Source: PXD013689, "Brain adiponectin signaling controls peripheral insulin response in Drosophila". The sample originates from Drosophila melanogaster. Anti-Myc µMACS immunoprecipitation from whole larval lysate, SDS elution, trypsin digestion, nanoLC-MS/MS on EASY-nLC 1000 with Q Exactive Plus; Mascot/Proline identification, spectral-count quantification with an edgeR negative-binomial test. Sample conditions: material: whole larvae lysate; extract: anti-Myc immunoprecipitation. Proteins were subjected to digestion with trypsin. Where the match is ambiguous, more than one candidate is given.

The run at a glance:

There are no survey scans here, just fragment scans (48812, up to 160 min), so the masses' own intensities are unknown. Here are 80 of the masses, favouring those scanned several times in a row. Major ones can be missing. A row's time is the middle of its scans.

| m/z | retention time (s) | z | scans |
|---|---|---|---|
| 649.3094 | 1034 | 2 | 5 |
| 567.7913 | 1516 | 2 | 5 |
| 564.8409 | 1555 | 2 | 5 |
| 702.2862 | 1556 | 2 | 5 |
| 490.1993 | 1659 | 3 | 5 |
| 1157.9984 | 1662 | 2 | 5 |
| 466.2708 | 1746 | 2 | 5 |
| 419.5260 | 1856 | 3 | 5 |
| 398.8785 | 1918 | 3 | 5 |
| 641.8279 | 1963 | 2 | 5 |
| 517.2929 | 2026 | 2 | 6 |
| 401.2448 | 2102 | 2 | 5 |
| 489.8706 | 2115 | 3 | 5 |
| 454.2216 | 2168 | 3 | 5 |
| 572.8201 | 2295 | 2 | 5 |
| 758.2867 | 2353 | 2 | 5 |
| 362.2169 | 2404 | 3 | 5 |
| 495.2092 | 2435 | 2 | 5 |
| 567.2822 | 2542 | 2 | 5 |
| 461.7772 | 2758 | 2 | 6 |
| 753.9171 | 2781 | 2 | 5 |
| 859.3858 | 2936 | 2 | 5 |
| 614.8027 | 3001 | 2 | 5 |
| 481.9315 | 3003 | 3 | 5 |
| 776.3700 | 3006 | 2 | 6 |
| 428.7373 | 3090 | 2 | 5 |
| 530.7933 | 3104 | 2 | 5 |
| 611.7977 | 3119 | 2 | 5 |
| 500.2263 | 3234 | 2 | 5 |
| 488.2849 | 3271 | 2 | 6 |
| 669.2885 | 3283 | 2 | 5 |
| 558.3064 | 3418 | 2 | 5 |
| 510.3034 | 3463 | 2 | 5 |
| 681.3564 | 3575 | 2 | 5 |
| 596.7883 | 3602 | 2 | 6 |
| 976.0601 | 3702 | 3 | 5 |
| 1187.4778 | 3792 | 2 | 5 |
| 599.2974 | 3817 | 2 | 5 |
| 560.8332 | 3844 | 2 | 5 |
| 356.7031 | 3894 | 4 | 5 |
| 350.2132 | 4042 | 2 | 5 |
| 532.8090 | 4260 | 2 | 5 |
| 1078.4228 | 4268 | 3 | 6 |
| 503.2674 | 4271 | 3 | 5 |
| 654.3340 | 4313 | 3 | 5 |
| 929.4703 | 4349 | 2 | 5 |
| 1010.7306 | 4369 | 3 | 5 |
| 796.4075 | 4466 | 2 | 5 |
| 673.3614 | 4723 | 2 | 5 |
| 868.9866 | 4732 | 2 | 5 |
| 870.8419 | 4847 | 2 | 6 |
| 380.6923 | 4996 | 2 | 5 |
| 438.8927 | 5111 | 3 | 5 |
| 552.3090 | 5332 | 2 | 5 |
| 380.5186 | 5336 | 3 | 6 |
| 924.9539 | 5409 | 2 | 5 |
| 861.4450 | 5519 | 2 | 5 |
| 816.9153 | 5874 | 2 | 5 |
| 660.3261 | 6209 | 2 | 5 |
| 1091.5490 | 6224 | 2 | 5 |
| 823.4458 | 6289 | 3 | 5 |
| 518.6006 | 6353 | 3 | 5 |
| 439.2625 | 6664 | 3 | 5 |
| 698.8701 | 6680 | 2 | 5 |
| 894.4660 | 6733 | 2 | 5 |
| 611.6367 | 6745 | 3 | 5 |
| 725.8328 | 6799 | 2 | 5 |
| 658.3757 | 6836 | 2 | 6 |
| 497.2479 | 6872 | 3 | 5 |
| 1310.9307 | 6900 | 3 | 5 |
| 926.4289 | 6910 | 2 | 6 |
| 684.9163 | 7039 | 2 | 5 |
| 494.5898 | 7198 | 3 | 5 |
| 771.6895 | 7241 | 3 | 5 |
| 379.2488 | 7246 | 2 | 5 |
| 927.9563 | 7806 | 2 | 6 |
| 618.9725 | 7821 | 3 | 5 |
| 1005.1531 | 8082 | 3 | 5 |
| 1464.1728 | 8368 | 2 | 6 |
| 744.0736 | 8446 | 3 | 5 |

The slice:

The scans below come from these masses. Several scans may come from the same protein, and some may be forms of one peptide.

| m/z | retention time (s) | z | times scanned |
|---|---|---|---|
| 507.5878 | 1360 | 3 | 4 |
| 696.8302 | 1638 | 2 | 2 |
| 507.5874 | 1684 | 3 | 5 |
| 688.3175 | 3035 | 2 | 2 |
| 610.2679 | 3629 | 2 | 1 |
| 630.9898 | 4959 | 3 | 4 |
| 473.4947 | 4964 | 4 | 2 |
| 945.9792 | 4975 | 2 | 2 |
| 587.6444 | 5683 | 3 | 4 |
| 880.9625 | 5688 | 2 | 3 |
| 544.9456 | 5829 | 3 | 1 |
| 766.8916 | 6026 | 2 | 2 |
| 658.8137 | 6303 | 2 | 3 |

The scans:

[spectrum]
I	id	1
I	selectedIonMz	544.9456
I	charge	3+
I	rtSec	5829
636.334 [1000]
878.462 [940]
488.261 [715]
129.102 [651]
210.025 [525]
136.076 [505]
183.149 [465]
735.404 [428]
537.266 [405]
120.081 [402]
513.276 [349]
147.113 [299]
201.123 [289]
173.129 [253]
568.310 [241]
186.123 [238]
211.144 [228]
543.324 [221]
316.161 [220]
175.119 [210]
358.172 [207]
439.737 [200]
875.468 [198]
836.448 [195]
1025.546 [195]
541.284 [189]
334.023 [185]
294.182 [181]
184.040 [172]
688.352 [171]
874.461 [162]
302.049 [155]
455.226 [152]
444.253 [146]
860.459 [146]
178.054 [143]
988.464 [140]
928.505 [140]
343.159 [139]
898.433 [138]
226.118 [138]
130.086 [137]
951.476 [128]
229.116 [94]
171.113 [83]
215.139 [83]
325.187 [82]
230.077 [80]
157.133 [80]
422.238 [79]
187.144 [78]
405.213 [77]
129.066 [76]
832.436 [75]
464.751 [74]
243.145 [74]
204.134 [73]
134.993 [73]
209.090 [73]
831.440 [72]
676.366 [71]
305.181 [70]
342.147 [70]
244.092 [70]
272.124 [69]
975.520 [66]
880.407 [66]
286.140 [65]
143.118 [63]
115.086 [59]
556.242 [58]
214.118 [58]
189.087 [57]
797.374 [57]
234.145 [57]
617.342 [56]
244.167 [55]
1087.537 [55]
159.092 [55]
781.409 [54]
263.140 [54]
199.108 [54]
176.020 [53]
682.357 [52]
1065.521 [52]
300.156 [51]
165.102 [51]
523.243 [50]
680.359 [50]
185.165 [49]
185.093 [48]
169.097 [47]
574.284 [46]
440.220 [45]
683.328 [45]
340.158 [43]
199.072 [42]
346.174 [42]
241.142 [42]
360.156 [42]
What each peak is: y1 at 147.11, y2 at 294.18, y3 at 422.24, y4 at 537.27, y5 at 636.33, y6 at 735.40, y7 at 836.45, y8 at 951.48, y9 at 1065.52, b2 at 243.15, b3 at 358.17, b4 at 455.23, b5 at 568.31, b6 at 682.36, b7 at 797.37, b8 at 898.43, y1-18 at 129.10, y1-17 at 130.09, y3-17 at 405.21, b2-17 at 226.12, b3-18 at 340.16, b8-18 at 880.41, internal PLN at 325.19, internal LND at 343.16, imm. F at 120.08
Assignment: NKDPLNDTVVDQFK - 99%
From: Myosin heavy chain, muscle (Mhc, P05661)

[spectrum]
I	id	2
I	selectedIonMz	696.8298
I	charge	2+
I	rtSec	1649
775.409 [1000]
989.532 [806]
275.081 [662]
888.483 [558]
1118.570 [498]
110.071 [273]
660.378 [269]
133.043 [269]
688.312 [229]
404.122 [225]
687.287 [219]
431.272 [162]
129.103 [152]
What each peak is: y3 at 431.27, y5 at 660.38, y6 at 775.41, y7 at 888.48, y8 at 989.53, y9 at 1118.57, b2 at 275.08, b3 at 404.12, a1 at 133.04, parent-17^2 at 688.31
Assignment: C(cam)NETLDTQQKR - 99%
From: Myosin heavy chain, muscle (Mhc, P05661)

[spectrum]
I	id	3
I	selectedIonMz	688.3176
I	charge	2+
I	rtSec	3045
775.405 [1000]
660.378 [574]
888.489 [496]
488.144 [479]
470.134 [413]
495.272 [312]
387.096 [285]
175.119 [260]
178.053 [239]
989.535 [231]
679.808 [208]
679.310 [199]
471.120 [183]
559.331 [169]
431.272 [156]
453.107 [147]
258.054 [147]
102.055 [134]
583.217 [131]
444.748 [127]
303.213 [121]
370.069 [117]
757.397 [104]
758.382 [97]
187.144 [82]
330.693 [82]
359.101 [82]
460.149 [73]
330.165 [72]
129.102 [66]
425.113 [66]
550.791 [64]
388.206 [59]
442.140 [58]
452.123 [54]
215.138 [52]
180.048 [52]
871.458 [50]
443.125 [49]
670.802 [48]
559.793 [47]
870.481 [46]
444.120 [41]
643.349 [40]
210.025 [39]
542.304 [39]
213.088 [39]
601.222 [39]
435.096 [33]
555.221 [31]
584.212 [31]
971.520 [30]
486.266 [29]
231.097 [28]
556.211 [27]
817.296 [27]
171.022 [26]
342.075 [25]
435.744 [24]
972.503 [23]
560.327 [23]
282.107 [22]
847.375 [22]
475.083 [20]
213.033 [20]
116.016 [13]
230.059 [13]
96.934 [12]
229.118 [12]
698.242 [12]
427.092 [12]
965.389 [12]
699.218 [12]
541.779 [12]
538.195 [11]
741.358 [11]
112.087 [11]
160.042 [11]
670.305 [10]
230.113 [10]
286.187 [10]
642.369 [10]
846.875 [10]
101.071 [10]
Compared with scan 2, this peptide measures about 17.02 Da lighter. The peaks in common include that scan's y3, y5, y6, y7 and y8. Moved by the same mass: that scan's b2 to 258.05, b3 to 387.10.
What each peak is: y1 at 175.12, y2 at 303.21, y3 at 431.27, y4 at 559.33, y5 at 660.38, y5^2 at 330.69, y6 at 775.41, y6^2 at 388.21, y7 at 888.49, y7^2 at 444.75, y8 at 989.54, y8^2 at 495.27, y9^2 at 559.79, b2 at 258.05, b3 at 387.10, b4 at 488.14, b7 at 817.30, y2-17 at 286.19, y4-17 at 542.30, y5-18 at 642.37, y5-17 at 643.35, y6-18 at 757.40, y6-17 at 758.38, y7-18 at 870.48, y7-17 at 871.46, y7-18^2 at 435.74, y8-18 at 971.52, y8-17 at 972.50, y8-18^2 at 486.27, y9-18^2 at 550.79, b3-17 at 370.07, b4-18 at 470.13, b4-17 at 471.12, b5-18 at 583.22, b6-18 at 698.24, a2 at 230.06, a3 at 359.10, a4 at 460.15, parent-18^2 at 679.31, parent-17^2 at 679.81, internal TL-28 at 187.14, internal ET-18 at 213.09, internal TL at 215.14, internal LD at 229.12, internal TQ at 230.11, internal ET at 231.10, internal TLD at 330.17, imm. Q at 101.07, imm. E at 102.06, imm. R-17 at 112.09
Assignment: C(cam)N(-nh3)ETLDTQQKR - 90%
From: Myosin heavy chain, muscle (Mhc, P05661)

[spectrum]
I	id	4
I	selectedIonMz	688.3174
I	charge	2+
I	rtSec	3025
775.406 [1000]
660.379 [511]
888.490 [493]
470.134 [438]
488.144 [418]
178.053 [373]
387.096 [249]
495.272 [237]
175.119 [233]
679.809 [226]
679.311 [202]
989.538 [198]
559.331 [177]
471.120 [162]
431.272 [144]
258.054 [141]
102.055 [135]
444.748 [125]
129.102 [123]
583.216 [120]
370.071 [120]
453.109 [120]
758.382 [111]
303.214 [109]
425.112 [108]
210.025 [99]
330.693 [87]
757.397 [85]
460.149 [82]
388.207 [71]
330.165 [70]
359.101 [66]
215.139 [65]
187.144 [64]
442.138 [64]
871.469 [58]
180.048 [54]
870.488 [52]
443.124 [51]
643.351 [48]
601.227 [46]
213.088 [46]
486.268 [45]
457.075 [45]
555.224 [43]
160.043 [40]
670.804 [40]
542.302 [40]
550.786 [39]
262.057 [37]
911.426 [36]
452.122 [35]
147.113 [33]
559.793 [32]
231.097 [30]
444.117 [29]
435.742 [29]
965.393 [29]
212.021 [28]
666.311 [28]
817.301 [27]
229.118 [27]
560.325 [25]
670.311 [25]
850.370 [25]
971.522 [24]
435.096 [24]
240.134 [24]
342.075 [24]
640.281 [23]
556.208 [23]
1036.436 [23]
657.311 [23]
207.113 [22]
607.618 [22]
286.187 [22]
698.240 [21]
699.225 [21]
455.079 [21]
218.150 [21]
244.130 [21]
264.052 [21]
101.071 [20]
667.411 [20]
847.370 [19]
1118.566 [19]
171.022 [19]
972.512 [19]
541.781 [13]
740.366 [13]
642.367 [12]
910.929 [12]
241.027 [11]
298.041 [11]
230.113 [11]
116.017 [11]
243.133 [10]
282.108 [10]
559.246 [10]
The same precursor as scan 3 and at about the same time. Recurring here: that scan's y5^2, y6, y6^2, y7, y7^2, y8, y8^2 and y9^2.
What each peak is: y1 at 175.12, y2 at 303.21, y3 at 431.27, y4 at 559.33, y5 at 660.38, y5^2 at 330.69, y6 at 775.41, y6^2 at 388.21, y7 at 888.49, y7^2 at 444.75, y8 at 989.54, y8^2 at 495.27, y9^2 at 559.79, b2 at 258.05, b3 at 387.10, b4 at 488.14, b5 at 601.23, b7 at 817.30, y2-17 at 286.19, y4-17 at 542.30, y5-18 at 642.37, y5-17 at 643.35, y6-18 at 757.40, y6-17 at 758.38, y7-17 at 871.47, y7-18^2 at 435.74, y8-18 at 971.52, y8-17 at 972.51, y8-18^2 at 486.27, y9-18^2 at 550.79, b2-17 at 241.03, b3-17 at 370.07, b4-18 at 470.13, b4-17 at 471.12, b5-18 at 583.22, b6-18 at 698.24, b6-17 at 699.23, a3 at 359.10, a4 at 460.15, parent-18^2 at 679.31, parent-17^2 at 679.81, internal TL-28 at 187.14, internal ET-18 at 213.09, internal TL at 215.14, internal LD at 229.12, internal TQ at 230.11, internal ET at 231.10, internal TLD at 330.17, imm. Q at 101.07, imm. E at 102.06
Assignment: C(cam)N(-nh3)ETLDTQQKR - 90%
From: Myosin heavy chain, muscle (Mhc, P05661)

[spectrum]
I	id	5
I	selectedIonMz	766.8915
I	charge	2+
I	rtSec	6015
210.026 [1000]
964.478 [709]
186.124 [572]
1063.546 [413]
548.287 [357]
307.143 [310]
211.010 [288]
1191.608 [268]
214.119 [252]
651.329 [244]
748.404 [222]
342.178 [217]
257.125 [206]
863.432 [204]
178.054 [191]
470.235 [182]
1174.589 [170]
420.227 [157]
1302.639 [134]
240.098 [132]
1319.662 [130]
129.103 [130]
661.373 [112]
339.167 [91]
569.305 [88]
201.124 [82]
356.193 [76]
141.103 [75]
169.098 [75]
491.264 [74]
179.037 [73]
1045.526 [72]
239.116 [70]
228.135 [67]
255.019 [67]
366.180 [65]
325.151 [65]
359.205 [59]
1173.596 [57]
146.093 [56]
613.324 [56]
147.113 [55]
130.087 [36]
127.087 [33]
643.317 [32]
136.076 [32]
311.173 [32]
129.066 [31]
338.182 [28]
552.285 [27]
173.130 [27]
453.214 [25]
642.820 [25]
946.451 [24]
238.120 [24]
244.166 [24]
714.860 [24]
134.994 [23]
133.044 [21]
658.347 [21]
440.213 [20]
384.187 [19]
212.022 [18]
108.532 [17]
What each peak is: y1 at 147.11, y2 at 307.14, y3 at 420.23, y4 at 491.26, y5 at 548.29, y6 at 661.37, y7 at 748.40, y8 at 863.43, y9 at 964.48, y10 at 1063.55, y11 at 1191.61, y12 at 1319.66, b2 at 214.12, b3 at 342.18, b4 at 470.24, b5 at 569.31, y1-18 at 129.10, y1-17 at 130.09, y10-18 at 1045.53, y11-18 at 1173.60, y11-17 at 1174.59, y12-17 at 1302.64, y12-18^2 at 651.33, b3-17 at 325.15, b4-17 at 453.21, a2 at 186.12, internal GA at 129.07, internal VT-28 at 173.13, internal VT at 201.12, internal VQ at 228.14, internal QQ at 257.13, internal VQQ at 356.19, imm. C(cam) at 133.04
Assignment: NVQQVTN(deam)SIGALC(cam)K - 99%
From: Myosin heavy chain, muscle (Mhc, P05661)

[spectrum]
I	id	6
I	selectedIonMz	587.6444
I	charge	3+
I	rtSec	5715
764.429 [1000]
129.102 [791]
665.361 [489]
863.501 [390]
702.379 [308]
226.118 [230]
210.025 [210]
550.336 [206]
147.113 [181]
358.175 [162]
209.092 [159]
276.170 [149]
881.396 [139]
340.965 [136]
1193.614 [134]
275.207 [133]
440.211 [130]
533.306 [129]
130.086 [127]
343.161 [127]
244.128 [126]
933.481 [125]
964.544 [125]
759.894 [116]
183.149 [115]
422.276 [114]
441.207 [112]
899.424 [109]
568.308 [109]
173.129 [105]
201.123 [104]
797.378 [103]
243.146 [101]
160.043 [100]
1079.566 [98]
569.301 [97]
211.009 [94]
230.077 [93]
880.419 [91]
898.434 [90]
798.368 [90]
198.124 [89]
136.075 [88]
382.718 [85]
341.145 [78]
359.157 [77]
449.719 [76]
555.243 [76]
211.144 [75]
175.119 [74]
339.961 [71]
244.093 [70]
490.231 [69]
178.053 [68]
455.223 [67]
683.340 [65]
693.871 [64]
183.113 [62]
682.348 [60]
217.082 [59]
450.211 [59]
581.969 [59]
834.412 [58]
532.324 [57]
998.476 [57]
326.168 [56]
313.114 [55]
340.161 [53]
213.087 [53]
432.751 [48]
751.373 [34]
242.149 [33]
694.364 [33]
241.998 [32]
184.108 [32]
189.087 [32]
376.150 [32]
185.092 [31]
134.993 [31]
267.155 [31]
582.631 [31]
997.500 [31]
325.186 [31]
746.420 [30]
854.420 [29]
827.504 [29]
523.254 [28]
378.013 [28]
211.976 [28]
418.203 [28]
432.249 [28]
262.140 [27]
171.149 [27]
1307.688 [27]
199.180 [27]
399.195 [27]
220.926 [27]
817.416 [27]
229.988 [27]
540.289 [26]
Compared with scan 1, the neutral mass is about 128.10 Da heavier. Shared peaks include scan 1's b2, b3, b4, b5, b6, b7, b8 and y1. Shifted by that mass: that scan's y2 to 422.28 (y3 here), y3 to 550.34 (y4 here), y4 to 665.36 (y5 here), y5 to 764.43 (y6 here), y6 to 863.50 (y7 here).
What each peak is: y1 at 147.11, y2 at 275.21, y3 at 422.28, y4 at 550.34, y5 at 665.36, y6 at 764.43, y6^2 at 382.72, y7 at 863.50, y7^2 at 432.25, y8 at 964.54, y9 at 1079.57, y9^2 at 540.29, y10 at 1193.61, y12^2 at 702.38, y13^2 at 759.89, b2 at 243.15, b3 at 358.18, b4 at 455.22, b5 at 568.31, b6 at 682.35, b7 at 797.38, b7^2 at 399.20, b8 at 898.43, b8^2 at 449.72, b9 at 997.50, y1-18 at 129.10, y1-17 at 130.09, y4-18 at 532.32, y4-17 at 533.31, y4-17^2 at 267.16, y6-18 at 746.42, y12-17^2 at 693.87, y13-17^2 at 751.37, b2-17 at 226.12, b3-18 at 340.16, b3-17 at 341.15, b8-18 at 880.42, b8-17 at 881.40, b8-17^2 at 441.21, parent-17^3 at 581.97, internal TV-28 at 173.13, internal TV-18 at 183.11, internal PL-28 at 183.15, internal DP-28 at 185.09, internal DT-28 at 189.09, internal TV at 201.12, internal PL at 211.14, internal DP at 213.09, internal DT at 217.08, internal ND at 230.08, internal DQ at 244.09, internal KD at 244.13, internal FK at 276.17, internal PLN at 325.19, internal DPL at 326.17, internal LND at 343.16, internal DPLN at 440.21, internal VDQF at 490.23
Assignment: NKDPLNDTVVDQFKK - 99%
From: Myosin heavy chain, muscle (Mhc, P05661)

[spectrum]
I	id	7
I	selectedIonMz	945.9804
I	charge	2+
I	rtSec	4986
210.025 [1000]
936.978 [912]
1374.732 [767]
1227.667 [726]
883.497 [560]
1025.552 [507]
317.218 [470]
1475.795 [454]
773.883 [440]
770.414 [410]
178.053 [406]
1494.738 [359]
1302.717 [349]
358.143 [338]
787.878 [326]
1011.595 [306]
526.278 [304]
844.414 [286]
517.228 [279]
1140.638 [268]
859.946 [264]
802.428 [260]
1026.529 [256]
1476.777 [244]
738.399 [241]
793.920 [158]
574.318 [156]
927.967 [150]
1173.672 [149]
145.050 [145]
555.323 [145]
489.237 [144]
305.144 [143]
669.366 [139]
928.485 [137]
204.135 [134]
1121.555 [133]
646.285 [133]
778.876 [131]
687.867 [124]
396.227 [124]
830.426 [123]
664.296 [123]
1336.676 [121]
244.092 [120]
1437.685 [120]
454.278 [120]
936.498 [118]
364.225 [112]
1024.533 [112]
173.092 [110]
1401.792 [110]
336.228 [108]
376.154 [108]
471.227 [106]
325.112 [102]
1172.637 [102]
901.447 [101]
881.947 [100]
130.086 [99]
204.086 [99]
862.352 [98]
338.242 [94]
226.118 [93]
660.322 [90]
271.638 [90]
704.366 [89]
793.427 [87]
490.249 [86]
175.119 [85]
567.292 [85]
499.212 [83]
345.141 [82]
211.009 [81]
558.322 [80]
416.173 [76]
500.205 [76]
What each peak is: y2 at 204.14, y3 at 317.22, y4 at 454.28, y5 at 555.32, y6 at 669.37, y7 at 770.41, y8 at 883.50, y9 at 1011.60, y10 at 1140.64, y11 at 1227.67, y12 at 1374.73, y12^2 at 687.87, y13 at 1475.80, y13^2 at 738.40, y14^2 at 802.43, y15^2 at 859.95, b2 at 173.09, b4 at 416.17, b5 at 517.23, b6 at 664.30, b10 at 1121.56, b13 at 1437.69, b14^2 at 787.88, b15^2 at 844.41, y1-17 at 130.09, y14-18^2 at 793.43, y14-17^2 at 793.92, y16-18^2 at 901.45, b5-18 at 499.21, b5-17 at 500.21, b6-18 at 646.29, b8-18 at 862.35, b12-17^2 at 660.32, b14-18^2 at 778.88, parent-18^2 at 936.98, internal DQ at 244.09, internal TDQ at 345.14
Assignment: ATDQTFSEKLTNTHLGK - 99%
From: Myosin heavy chain, muscle (Mhc, P05661)

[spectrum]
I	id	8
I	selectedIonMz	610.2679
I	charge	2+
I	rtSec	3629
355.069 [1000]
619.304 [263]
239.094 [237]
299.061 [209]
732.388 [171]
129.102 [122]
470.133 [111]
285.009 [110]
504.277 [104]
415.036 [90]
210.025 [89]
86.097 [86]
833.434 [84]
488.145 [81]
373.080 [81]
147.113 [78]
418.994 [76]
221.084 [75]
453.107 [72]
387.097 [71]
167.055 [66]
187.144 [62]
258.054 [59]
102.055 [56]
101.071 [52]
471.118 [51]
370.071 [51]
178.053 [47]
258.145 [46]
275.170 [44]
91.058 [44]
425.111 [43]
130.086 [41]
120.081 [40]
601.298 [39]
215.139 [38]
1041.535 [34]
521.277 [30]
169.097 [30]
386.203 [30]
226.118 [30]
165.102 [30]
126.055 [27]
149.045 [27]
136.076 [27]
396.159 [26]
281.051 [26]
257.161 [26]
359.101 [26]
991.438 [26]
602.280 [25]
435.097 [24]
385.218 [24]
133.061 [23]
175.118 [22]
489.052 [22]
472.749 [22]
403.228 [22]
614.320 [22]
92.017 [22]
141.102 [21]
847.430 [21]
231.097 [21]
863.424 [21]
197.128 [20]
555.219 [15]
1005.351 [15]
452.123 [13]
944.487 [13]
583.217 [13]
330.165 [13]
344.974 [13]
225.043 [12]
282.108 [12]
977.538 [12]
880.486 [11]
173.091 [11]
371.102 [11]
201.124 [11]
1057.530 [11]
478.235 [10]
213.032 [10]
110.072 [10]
Against scan 4, this peptide measures about 156.10 Da lighter. Shared peaks include that scan's b2, b3 and b4. Moved by the same mass: scan 4's y2 to 147.11 (y1 here), y3 to 275.17 (y2 here), y4 to 403.23 (y3 here), y5 to 504.28 (y4 here), y6 to 619.30 (y5 here).
What each peak is: y1 at 147.11, y2 at 275.17, y3 at 403.23, y4 at 504.28, y5 at 619.30, y6 at 732.39, y7 at 833.43, b2 at 258.05, b3 at 387.10, b4 at 488.15, y1-18 at 129.10, y1-17 at 130.09, y2-18 at 257.16, y2-17 at 258.15, y3-18 at 385.22, y3-17 at 386.20, y5-18 at 601.30, y5-17 at 602.28, b3-17 at 370.07, b4-18 at 470.13, b4-17 at 471.12, b5-18 at 583.22, a3 at 359.10, internal TLD at 330.17, imm. L/I at 86.10, imm. Q at 101.07, imm. E at 102.06
Assignment: C(cam)N(-nh3)ETLDTQQK - 75%
From: Myosin heavy chain, muscle (Mhc, P05661), if the peptide is right

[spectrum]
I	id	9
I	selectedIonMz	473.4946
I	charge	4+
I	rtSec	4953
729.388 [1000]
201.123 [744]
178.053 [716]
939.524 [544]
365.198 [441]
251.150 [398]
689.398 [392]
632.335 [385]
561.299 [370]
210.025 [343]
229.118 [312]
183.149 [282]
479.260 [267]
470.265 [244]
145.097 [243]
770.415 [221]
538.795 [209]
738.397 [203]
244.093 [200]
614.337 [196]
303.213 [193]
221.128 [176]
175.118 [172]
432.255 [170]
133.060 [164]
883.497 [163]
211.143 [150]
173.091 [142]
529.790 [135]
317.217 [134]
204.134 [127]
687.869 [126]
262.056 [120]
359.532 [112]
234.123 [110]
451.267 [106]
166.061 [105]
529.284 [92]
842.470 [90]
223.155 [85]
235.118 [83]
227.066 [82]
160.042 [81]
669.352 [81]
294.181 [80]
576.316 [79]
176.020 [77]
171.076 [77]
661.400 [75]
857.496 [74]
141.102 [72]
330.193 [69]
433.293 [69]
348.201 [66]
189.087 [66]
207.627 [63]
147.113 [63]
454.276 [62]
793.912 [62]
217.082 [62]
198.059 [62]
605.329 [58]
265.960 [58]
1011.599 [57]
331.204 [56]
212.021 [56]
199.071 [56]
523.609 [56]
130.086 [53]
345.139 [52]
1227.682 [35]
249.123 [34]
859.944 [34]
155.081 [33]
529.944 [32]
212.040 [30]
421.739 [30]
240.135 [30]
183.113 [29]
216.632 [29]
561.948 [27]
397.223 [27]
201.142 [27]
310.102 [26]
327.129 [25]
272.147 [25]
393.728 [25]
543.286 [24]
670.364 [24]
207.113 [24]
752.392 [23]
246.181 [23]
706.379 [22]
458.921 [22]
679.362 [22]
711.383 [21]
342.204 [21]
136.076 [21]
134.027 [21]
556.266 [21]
The same neutral mass as scan 7, at another charge. Shared peaks include that scan's y4, y7, y8, y9, y11, y12^2, y13^2 and y15^2.
What each peak is: y1 at 147.11, y2 at 204.13, y3 at 317.22, y4 at 454.28, y7 at 770.42, y8 at 883.50, y9 at 1011.60, y11 at 1227.68, y11^2 at 614.34, y12^2 at 687.87, y12^3 at 458.92, y13^2 at 738.40, y15^2 at 859.94, b2 at 173.09, y1-17 at 130.09, y7-18 at 752.39, y11-18^2 at 605.33, y12-17^2 at 679.36, y13-18^2 at 729.39, y14-17^2 at 793.91, b2-18 at 155.08, a2 at 145.10, internal TDQ-18 at 327.13, internal TDQ at 345.14
Assignment: ATDQTFSEKLTNTHLGK - 99%
From: Myosin heavy chain, muscle (Mhc, P05661)

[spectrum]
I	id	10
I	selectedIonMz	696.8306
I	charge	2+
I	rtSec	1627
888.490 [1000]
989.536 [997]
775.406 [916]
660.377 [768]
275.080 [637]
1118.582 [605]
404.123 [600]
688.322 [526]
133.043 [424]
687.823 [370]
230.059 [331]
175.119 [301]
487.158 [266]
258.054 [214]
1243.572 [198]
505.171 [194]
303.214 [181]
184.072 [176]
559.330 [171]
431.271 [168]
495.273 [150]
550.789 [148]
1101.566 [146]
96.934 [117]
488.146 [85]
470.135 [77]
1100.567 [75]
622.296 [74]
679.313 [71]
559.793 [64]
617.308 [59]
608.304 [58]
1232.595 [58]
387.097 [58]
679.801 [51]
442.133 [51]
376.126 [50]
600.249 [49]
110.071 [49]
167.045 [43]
The same precursor as scan 2 and at about the same time. Shared peaks include scan 2's b2, b3, y3, y5, y6, y7, y8 and y9.
What each peak is: y1 at 175.12, y2 at 303.21, y3 at 431.27, y4 at 559.33, y5 at 660.38, y6 at 775.41, y7 at 888.49, y8 at 989.54, y8^2 at 495.27, y9 at 1118.58, y9^2 at 559.79, b2 at 275.08, b3 at 404.12, b4 at 505.17, y9-18 at 1100.57, y9-18^2 at 550.79, y10-17^2 at 608.30, b2-17 at 258.05, b3-17 at 387.10, b4-18 at 487.16, b4-17 at 488.15, b5-18 at 600.25, a1 at 133.04, a3 at 376.13, parent-18^2 at 687.82, parent-17^2 at 688.32
Assignment: C(cam)NETLDTQQKR - 99%
From: Myosin heavy chain, muscle (Mhc, P05661)

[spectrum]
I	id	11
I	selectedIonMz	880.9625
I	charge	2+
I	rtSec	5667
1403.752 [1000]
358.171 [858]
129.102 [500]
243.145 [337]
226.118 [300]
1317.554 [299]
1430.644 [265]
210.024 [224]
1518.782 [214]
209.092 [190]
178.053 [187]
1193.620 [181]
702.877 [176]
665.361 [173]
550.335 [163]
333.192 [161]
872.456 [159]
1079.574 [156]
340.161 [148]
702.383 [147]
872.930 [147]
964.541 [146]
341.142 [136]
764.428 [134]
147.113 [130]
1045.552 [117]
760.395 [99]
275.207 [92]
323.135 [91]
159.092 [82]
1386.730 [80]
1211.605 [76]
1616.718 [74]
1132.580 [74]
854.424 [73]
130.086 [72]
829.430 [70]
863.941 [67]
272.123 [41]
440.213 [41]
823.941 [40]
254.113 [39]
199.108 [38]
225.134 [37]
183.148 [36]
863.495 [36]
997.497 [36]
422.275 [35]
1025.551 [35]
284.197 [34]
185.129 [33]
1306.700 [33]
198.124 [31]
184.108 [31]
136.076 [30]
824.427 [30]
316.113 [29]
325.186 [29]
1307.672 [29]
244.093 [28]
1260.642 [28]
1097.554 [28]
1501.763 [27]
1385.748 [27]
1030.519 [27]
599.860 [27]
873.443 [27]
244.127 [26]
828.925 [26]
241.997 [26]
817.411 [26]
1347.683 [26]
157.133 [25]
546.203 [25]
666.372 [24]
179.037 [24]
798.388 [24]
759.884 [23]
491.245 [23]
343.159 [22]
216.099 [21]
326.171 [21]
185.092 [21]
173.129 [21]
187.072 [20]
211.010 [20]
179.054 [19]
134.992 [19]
Same neutral mass as scan 6, at another charge. Recurring here: that scan's y5, y6, y7, y8, y9, y10, y12^2 and y13^2.
What each peak is: y1 at 147.11, y2 at 275.21, y3 at 422.28, y4 at 550.34, y5 at 665.36, y6 at 764.43, y7 at 863.50, y8 at 964.54, y9 at 1079.57, y10 at 1193.62, y11 at 1306.70, y12 at 1403.75, y12^2 at 702.38, y13 at 1518.78, y13^2 at 759.88, y14^2 at 823.94, b2 at 243.15, b3 at 358.17, b9 at 997.50, b11 at 1211.61, y1-18 at 129.10, y1-17 at 130.09, y12-18 at 1385.75, y12-17 at 1386.73, y13-17 at 1501.76, b2-18 at 225.13, b2-17 at 226.12, b3-18 at 340.16, b3-17 at 341.14, parent-17^2 at 872.46, internal DQ-28 at 216.10, internal DQ at 244.09, internal KD at 244.13, internal PLN at 325.19, internal DPL at 326.17, internal LND at 343.16, internal DPLN at 440.21
Assignment: NKDPLNDTVVDQFKK - 99%
From: Myosin heavy chain, muscle (Mhc, P05661)

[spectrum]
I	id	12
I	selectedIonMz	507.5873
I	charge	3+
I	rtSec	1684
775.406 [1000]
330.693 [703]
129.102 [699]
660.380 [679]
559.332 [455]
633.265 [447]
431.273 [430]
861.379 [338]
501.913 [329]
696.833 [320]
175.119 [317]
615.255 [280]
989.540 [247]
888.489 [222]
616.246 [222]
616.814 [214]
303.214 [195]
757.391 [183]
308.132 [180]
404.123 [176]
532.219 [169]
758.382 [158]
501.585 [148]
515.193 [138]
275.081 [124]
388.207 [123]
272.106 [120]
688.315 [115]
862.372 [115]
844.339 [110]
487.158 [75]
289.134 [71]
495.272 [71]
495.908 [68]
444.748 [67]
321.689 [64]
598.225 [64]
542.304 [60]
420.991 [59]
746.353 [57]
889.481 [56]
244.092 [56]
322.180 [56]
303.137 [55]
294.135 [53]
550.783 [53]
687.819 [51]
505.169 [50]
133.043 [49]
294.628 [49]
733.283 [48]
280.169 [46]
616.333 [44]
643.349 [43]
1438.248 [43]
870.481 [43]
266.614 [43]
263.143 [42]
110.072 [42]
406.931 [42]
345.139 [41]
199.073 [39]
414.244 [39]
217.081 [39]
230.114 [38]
Against scan 10, the neutral mass is about 128.09 Da heavier. The peaks in common include that scan's y2, y3, y4, y5, y6, y7, y8 and y8^2. Moved by the same mass: that scan's b3 to 532.22 (b4 here), b4 to 633.27 (b5 here).
What each peak is: y1 at 175.12, y2 at 303.21, y3 at 431.27, y4 at 559.33, y4^2 at 280.17, y5 at 660.38, y5^2 at 330.69, y6 at 775.41, y6^2 at 388.21, y7 at 888.49, y7^2 at 444.75, y8 at 989.54, y8^2 at 495.27, y10^2 at 616.81, y11^2 at 696.83, b2 at 289.13, b4 at 532.22, b4^2 at 266.61, b5 at 633.27, b6 at 746.35, b7 at 861.38, y3-17 at 414.24, y4-17 at 542.30, y5-17 at 643.35, y5-18^2 at 321.69, y5-17^2 at 322.18, y6-18 at 757.39, y6-17 at 758.38, y7-18 at 870.48, y9-18^2 at 550.78, y11-18^2 at 687.82, y11-17^2 at 688.32, b2-17 at 272.11, b4-17 at 515.19, b5-18 at 615.26, b5-17 at 616.25, b5-18^2 at 308.13, parent-18^3 at 501.59, parent-17^3 at 501.91, internal DT-18 at 199.07, internal DT at 217.08, internal TQ at 230.11, internal NE at 244.09, internal C(cam)N at 275.08, internal NET at 345.14, internal C(cam)NE at 404.12, internal C(cam)NET at 505.17, imm. C(cam) at 133.04
Assignment: KC(cam)NETLDTQQKR - 99%
From: Myosin heavy chain, muscle (Mhc, P05661)

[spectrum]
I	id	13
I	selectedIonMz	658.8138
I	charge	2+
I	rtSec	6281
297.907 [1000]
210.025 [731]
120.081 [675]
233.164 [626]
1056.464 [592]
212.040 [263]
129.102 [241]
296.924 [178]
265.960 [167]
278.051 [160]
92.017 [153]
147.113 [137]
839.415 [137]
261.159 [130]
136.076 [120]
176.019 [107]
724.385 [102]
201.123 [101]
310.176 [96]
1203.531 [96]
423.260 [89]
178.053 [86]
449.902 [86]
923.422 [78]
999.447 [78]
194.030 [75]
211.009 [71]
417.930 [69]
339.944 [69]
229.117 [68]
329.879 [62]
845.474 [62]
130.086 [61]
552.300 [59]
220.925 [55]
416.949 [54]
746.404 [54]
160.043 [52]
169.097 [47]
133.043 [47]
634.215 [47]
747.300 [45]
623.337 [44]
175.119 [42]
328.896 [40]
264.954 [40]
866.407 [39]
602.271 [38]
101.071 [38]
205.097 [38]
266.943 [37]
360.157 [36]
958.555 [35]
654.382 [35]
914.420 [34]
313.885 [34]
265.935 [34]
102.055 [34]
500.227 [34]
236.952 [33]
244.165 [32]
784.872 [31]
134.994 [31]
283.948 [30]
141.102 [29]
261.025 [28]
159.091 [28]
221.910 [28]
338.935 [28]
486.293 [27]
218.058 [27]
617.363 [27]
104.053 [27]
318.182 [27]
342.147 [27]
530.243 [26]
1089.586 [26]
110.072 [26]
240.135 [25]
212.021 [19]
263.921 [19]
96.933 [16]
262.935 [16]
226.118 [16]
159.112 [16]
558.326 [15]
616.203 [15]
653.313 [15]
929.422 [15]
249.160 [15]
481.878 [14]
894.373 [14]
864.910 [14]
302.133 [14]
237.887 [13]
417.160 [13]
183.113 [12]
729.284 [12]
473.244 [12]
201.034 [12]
What each peak is: y1 at 147.11, y2 at 310.18, y3 at 423.26, y4 at 552.30, y5 at 623.34, y6 at 724.39, y7 at 839.42, y8 at 999.45, y8^2 at 500.23, y9 at 1056.46, y10 at 1203.53, y10^2 at 602.27, b2 at 261.16, b3 at 318.18, b8 at 894.37, y1-18 at 129.10, y1-17 at 130.09, a2 at 233.16, internal TAE at 302.13, internal DTAE at 417.16, imm. E at 102.06, imm. F at 120.08, imm. C(cam) at 133.04, imm. Y at 136.08
Assignment: LFGC(cam)DTAELYK - 99%
From: Myosin heavy chain, muscle (Mhc, P05661)

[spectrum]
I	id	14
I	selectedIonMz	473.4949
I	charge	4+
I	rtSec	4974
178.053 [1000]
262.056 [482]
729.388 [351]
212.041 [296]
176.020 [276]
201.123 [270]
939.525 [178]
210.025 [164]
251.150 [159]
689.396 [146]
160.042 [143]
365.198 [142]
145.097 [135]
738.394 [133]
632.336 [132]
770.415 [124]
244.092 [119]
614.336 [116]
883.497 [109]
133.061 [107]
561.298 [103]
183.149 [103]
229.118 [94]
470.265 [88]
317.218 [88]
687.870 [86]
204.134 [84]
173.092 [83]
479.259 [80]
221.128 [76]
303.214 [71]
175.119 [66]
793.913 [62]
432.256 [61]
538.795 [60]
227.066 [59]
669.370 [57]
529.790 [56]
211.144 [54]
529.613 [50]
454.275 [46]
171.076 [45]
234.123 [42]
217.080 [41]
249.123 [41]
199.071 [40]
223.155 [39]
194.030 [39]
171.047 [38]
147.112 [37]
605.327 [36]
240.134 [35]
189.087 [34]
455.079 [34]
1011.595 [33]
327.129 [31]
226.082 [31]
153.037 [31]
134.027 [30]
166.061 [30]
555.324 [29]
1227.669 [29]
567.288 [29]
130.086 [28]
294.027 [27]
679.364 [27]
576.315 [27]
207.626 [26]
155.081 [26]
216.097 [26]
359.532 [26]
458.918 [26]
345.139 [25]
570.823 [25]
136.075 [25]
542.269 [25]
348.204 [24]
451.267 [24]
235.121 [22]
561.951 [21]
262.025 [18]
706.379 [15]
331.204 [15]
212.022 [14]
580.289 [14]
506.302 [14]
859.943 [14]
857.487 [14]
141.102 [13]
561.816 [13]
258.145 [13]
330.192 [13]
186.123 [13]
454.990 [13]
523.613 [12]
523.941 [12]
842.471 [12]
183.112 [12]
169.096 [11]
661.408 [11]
Same precursor as scan 9 and at about the same time. Shared peaks include scan 9's y8, y9, y11, y11^2, y12^2, y12^3, y13^2 and y15^2.
What each peak is: y1 at 147.11, y2 at 204.13, y3 at 317.22, y4 at 454.28, y5 at 555.32, y6 at 669.37, y7 at 770.42, y8 at 883.50, y9 at 1011.60, y9^2 at 506.30, y10^2 at 570.82, y11 at 1227.67, y11^2 at 614.34, y12^2 at 687.87, y12^3 at 458.92, y13^2 at 738.39, y15^2 at 859.94, b2 at 173.09, y1-17 at 130.09, y2-18 at 186.12, y10-18^2 at 561.82, y11-18^2 at 605.33, y12-17^2 at 679.36, y13-18^2 at 729.39, y14-17^2 at 793.91, b2-18 at 155.08, a2 at 145.10, internal TDQ-18 at 327.13, internal TDQ at 345.14
Assignment: ATDQTFSEKLTNTHLGK - 99%
From: Myosin heavy chain, muscle (Mhc, P05661)

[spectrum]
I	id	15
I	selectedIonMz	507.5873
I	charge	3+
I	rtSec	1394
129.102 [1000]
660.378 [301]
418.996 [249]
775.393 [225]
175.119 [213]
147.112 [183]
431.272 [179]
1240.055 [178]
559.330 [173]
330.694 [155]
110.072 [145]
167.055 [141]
The same precursor as scan 12, but 5 min earlier. Recurring here: that scan's y1, y3, y4, y5 and y5^2.
What each peak is: y1 at 175.12, y3 at 431.27, y4 at 559.33, y5 at 660.38, y5^2 at 330.69
Assignment: KC(cam)NETLDTQQKR - 90%
From: Myosin heavy chain, muscle (Mhc, P05661)

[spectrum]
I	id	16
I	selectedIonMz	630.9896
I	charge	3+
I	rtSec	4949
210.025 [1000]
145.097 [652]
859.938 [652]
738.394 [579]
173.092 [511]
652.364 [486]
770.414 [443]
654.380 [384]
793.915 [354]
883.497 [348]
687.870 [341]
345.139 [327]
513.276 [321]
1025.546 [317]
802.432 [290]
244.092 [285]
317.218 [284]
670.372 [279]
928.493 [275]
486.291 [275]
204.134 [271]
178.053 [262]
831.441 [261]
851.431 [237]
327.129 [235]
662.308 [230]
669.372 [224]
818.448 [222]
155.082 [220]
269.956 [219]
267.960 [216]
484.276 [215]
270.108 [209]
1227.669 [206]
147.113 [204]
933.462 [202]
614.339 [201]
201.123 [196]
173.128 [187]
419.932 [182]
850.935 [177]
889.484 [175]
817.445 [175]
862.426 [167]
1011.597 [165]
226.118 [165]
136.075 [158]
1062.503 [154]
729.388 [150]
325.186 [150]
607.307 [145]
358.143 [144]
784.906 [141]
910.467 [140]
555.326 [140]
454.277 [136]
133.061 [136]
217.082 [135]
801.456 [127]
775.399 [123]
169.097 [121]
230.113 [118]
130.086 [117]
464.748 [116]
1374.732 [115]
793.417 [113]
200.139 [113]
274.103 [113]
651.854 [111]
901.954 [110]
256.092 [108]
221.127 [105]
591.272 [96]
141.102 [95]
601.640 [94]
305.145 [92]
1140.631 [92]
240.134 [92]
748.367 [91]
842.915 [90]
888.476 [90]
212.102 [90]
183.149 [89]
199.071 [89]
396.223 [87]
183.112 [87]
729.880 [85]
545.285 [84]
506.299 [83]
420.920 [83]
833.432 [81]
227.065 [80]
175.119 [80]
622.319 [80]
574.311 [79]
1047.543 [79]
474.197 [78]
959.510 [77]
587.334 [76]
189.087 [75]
Same neutral mass as scan 7, in a different charge state. Recurring here: that scan's y9, y10, y11, y12, y12^2, y13^2, y14^2 and y15^2.
What each peak is: y1 at 147.11, y2 at 204.13, y3 at 317.22, y4 at 454.28, y5 at 555.33, y6 at 669.37, y7 at 770.41, y8 at 883.50, y9 at 1011.60, y9^2 at 506.30, y10 at 1140.63, y11 at 1227.67, y11^2 at 614.34, y12 at 1374.73, y12^2 at 687.87, y13^2 at 738.39, y14^2 at 802.43, y15^2 at 859.94, y16^2 at 910.47, y16^3 at 607.31, b2 at 173.09, y1-17 at 130.09, y13-18^2 at 729.39, y13-17^2 at 729.88, y14-18^2 at 793.42, y14-17^2 at 793.92, y15-18^2 at 850.94, y15-17^2 at 851.43, y16-17^2 at 901.95, b2-18 at 155.08, b3-18 at 270.11, a2 at 145.10, internal TD-28 at 189.09, internal TD-18 at 199.07, internal QT-18 at 212.10, internal TD at 217.08, internal QT at 230.11, internal DQ at 244.09, internal TDQ-18 at 327.13, internal TDQ at 345.14
Assignment: ATDQTFSEKLTNTHLGK - 99%
From: Myosin heavy chain, muscle (Mhc, P05661)

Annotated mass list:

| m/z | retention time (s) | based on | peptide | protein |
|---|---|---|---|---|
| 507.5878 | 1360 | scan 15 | KC(cam)NETLDTQQKR | Mhc |
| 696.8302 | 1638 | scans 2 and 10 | C(cam)NETLDTQQKR | Mhc |
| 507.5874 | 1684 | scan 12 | KC(cam)NETLDTQQKR | Mhc |
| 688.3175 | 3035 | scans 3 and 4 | C(cam)N(-nh3)ETLDTQQKR | Mhc |
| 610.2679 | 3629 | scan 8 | C(cam)N(-nh3)ETLDTQQK (uncertain) | Mhc, if the peptide is right |
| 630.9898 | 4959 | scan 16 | ATDQTFSEKLTNTHLGK | Mhc |
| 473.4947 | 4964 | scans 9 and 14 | ATDQTFSEKLTNTHLGK | Mhc |
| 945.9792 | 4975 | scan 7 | ATDQTFSEKLTNTHLGK | Mhc |
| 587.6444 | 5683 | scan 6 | NKDPLNDTVVDQFKK | Mhc |
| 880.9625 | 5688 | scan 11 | NKDPLNDTVVDQFKK | Mhc |
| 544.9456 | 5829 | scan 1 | NKDPLNDTVVDQFK | Mhc |
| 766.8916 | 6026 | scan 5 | NVQQVTN(deam)SIGALC(cam)K | Mhc |
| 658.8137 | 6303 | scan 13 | LFGC(cam)DTAELYK | Mhc |

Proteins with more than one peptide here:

- Scans 1, 2, 3, 4, 5, 6, 7, 9, 10, 11, 12, 13, 14, 15 and 16: 7 peptides of Myosin heavy chain, muscle (Mhc, P05661). These scans cover residues 386-396, 415-428, 441-452, 542-558 and 597-611 of its 1962 residues. Scan 8 may belong here too.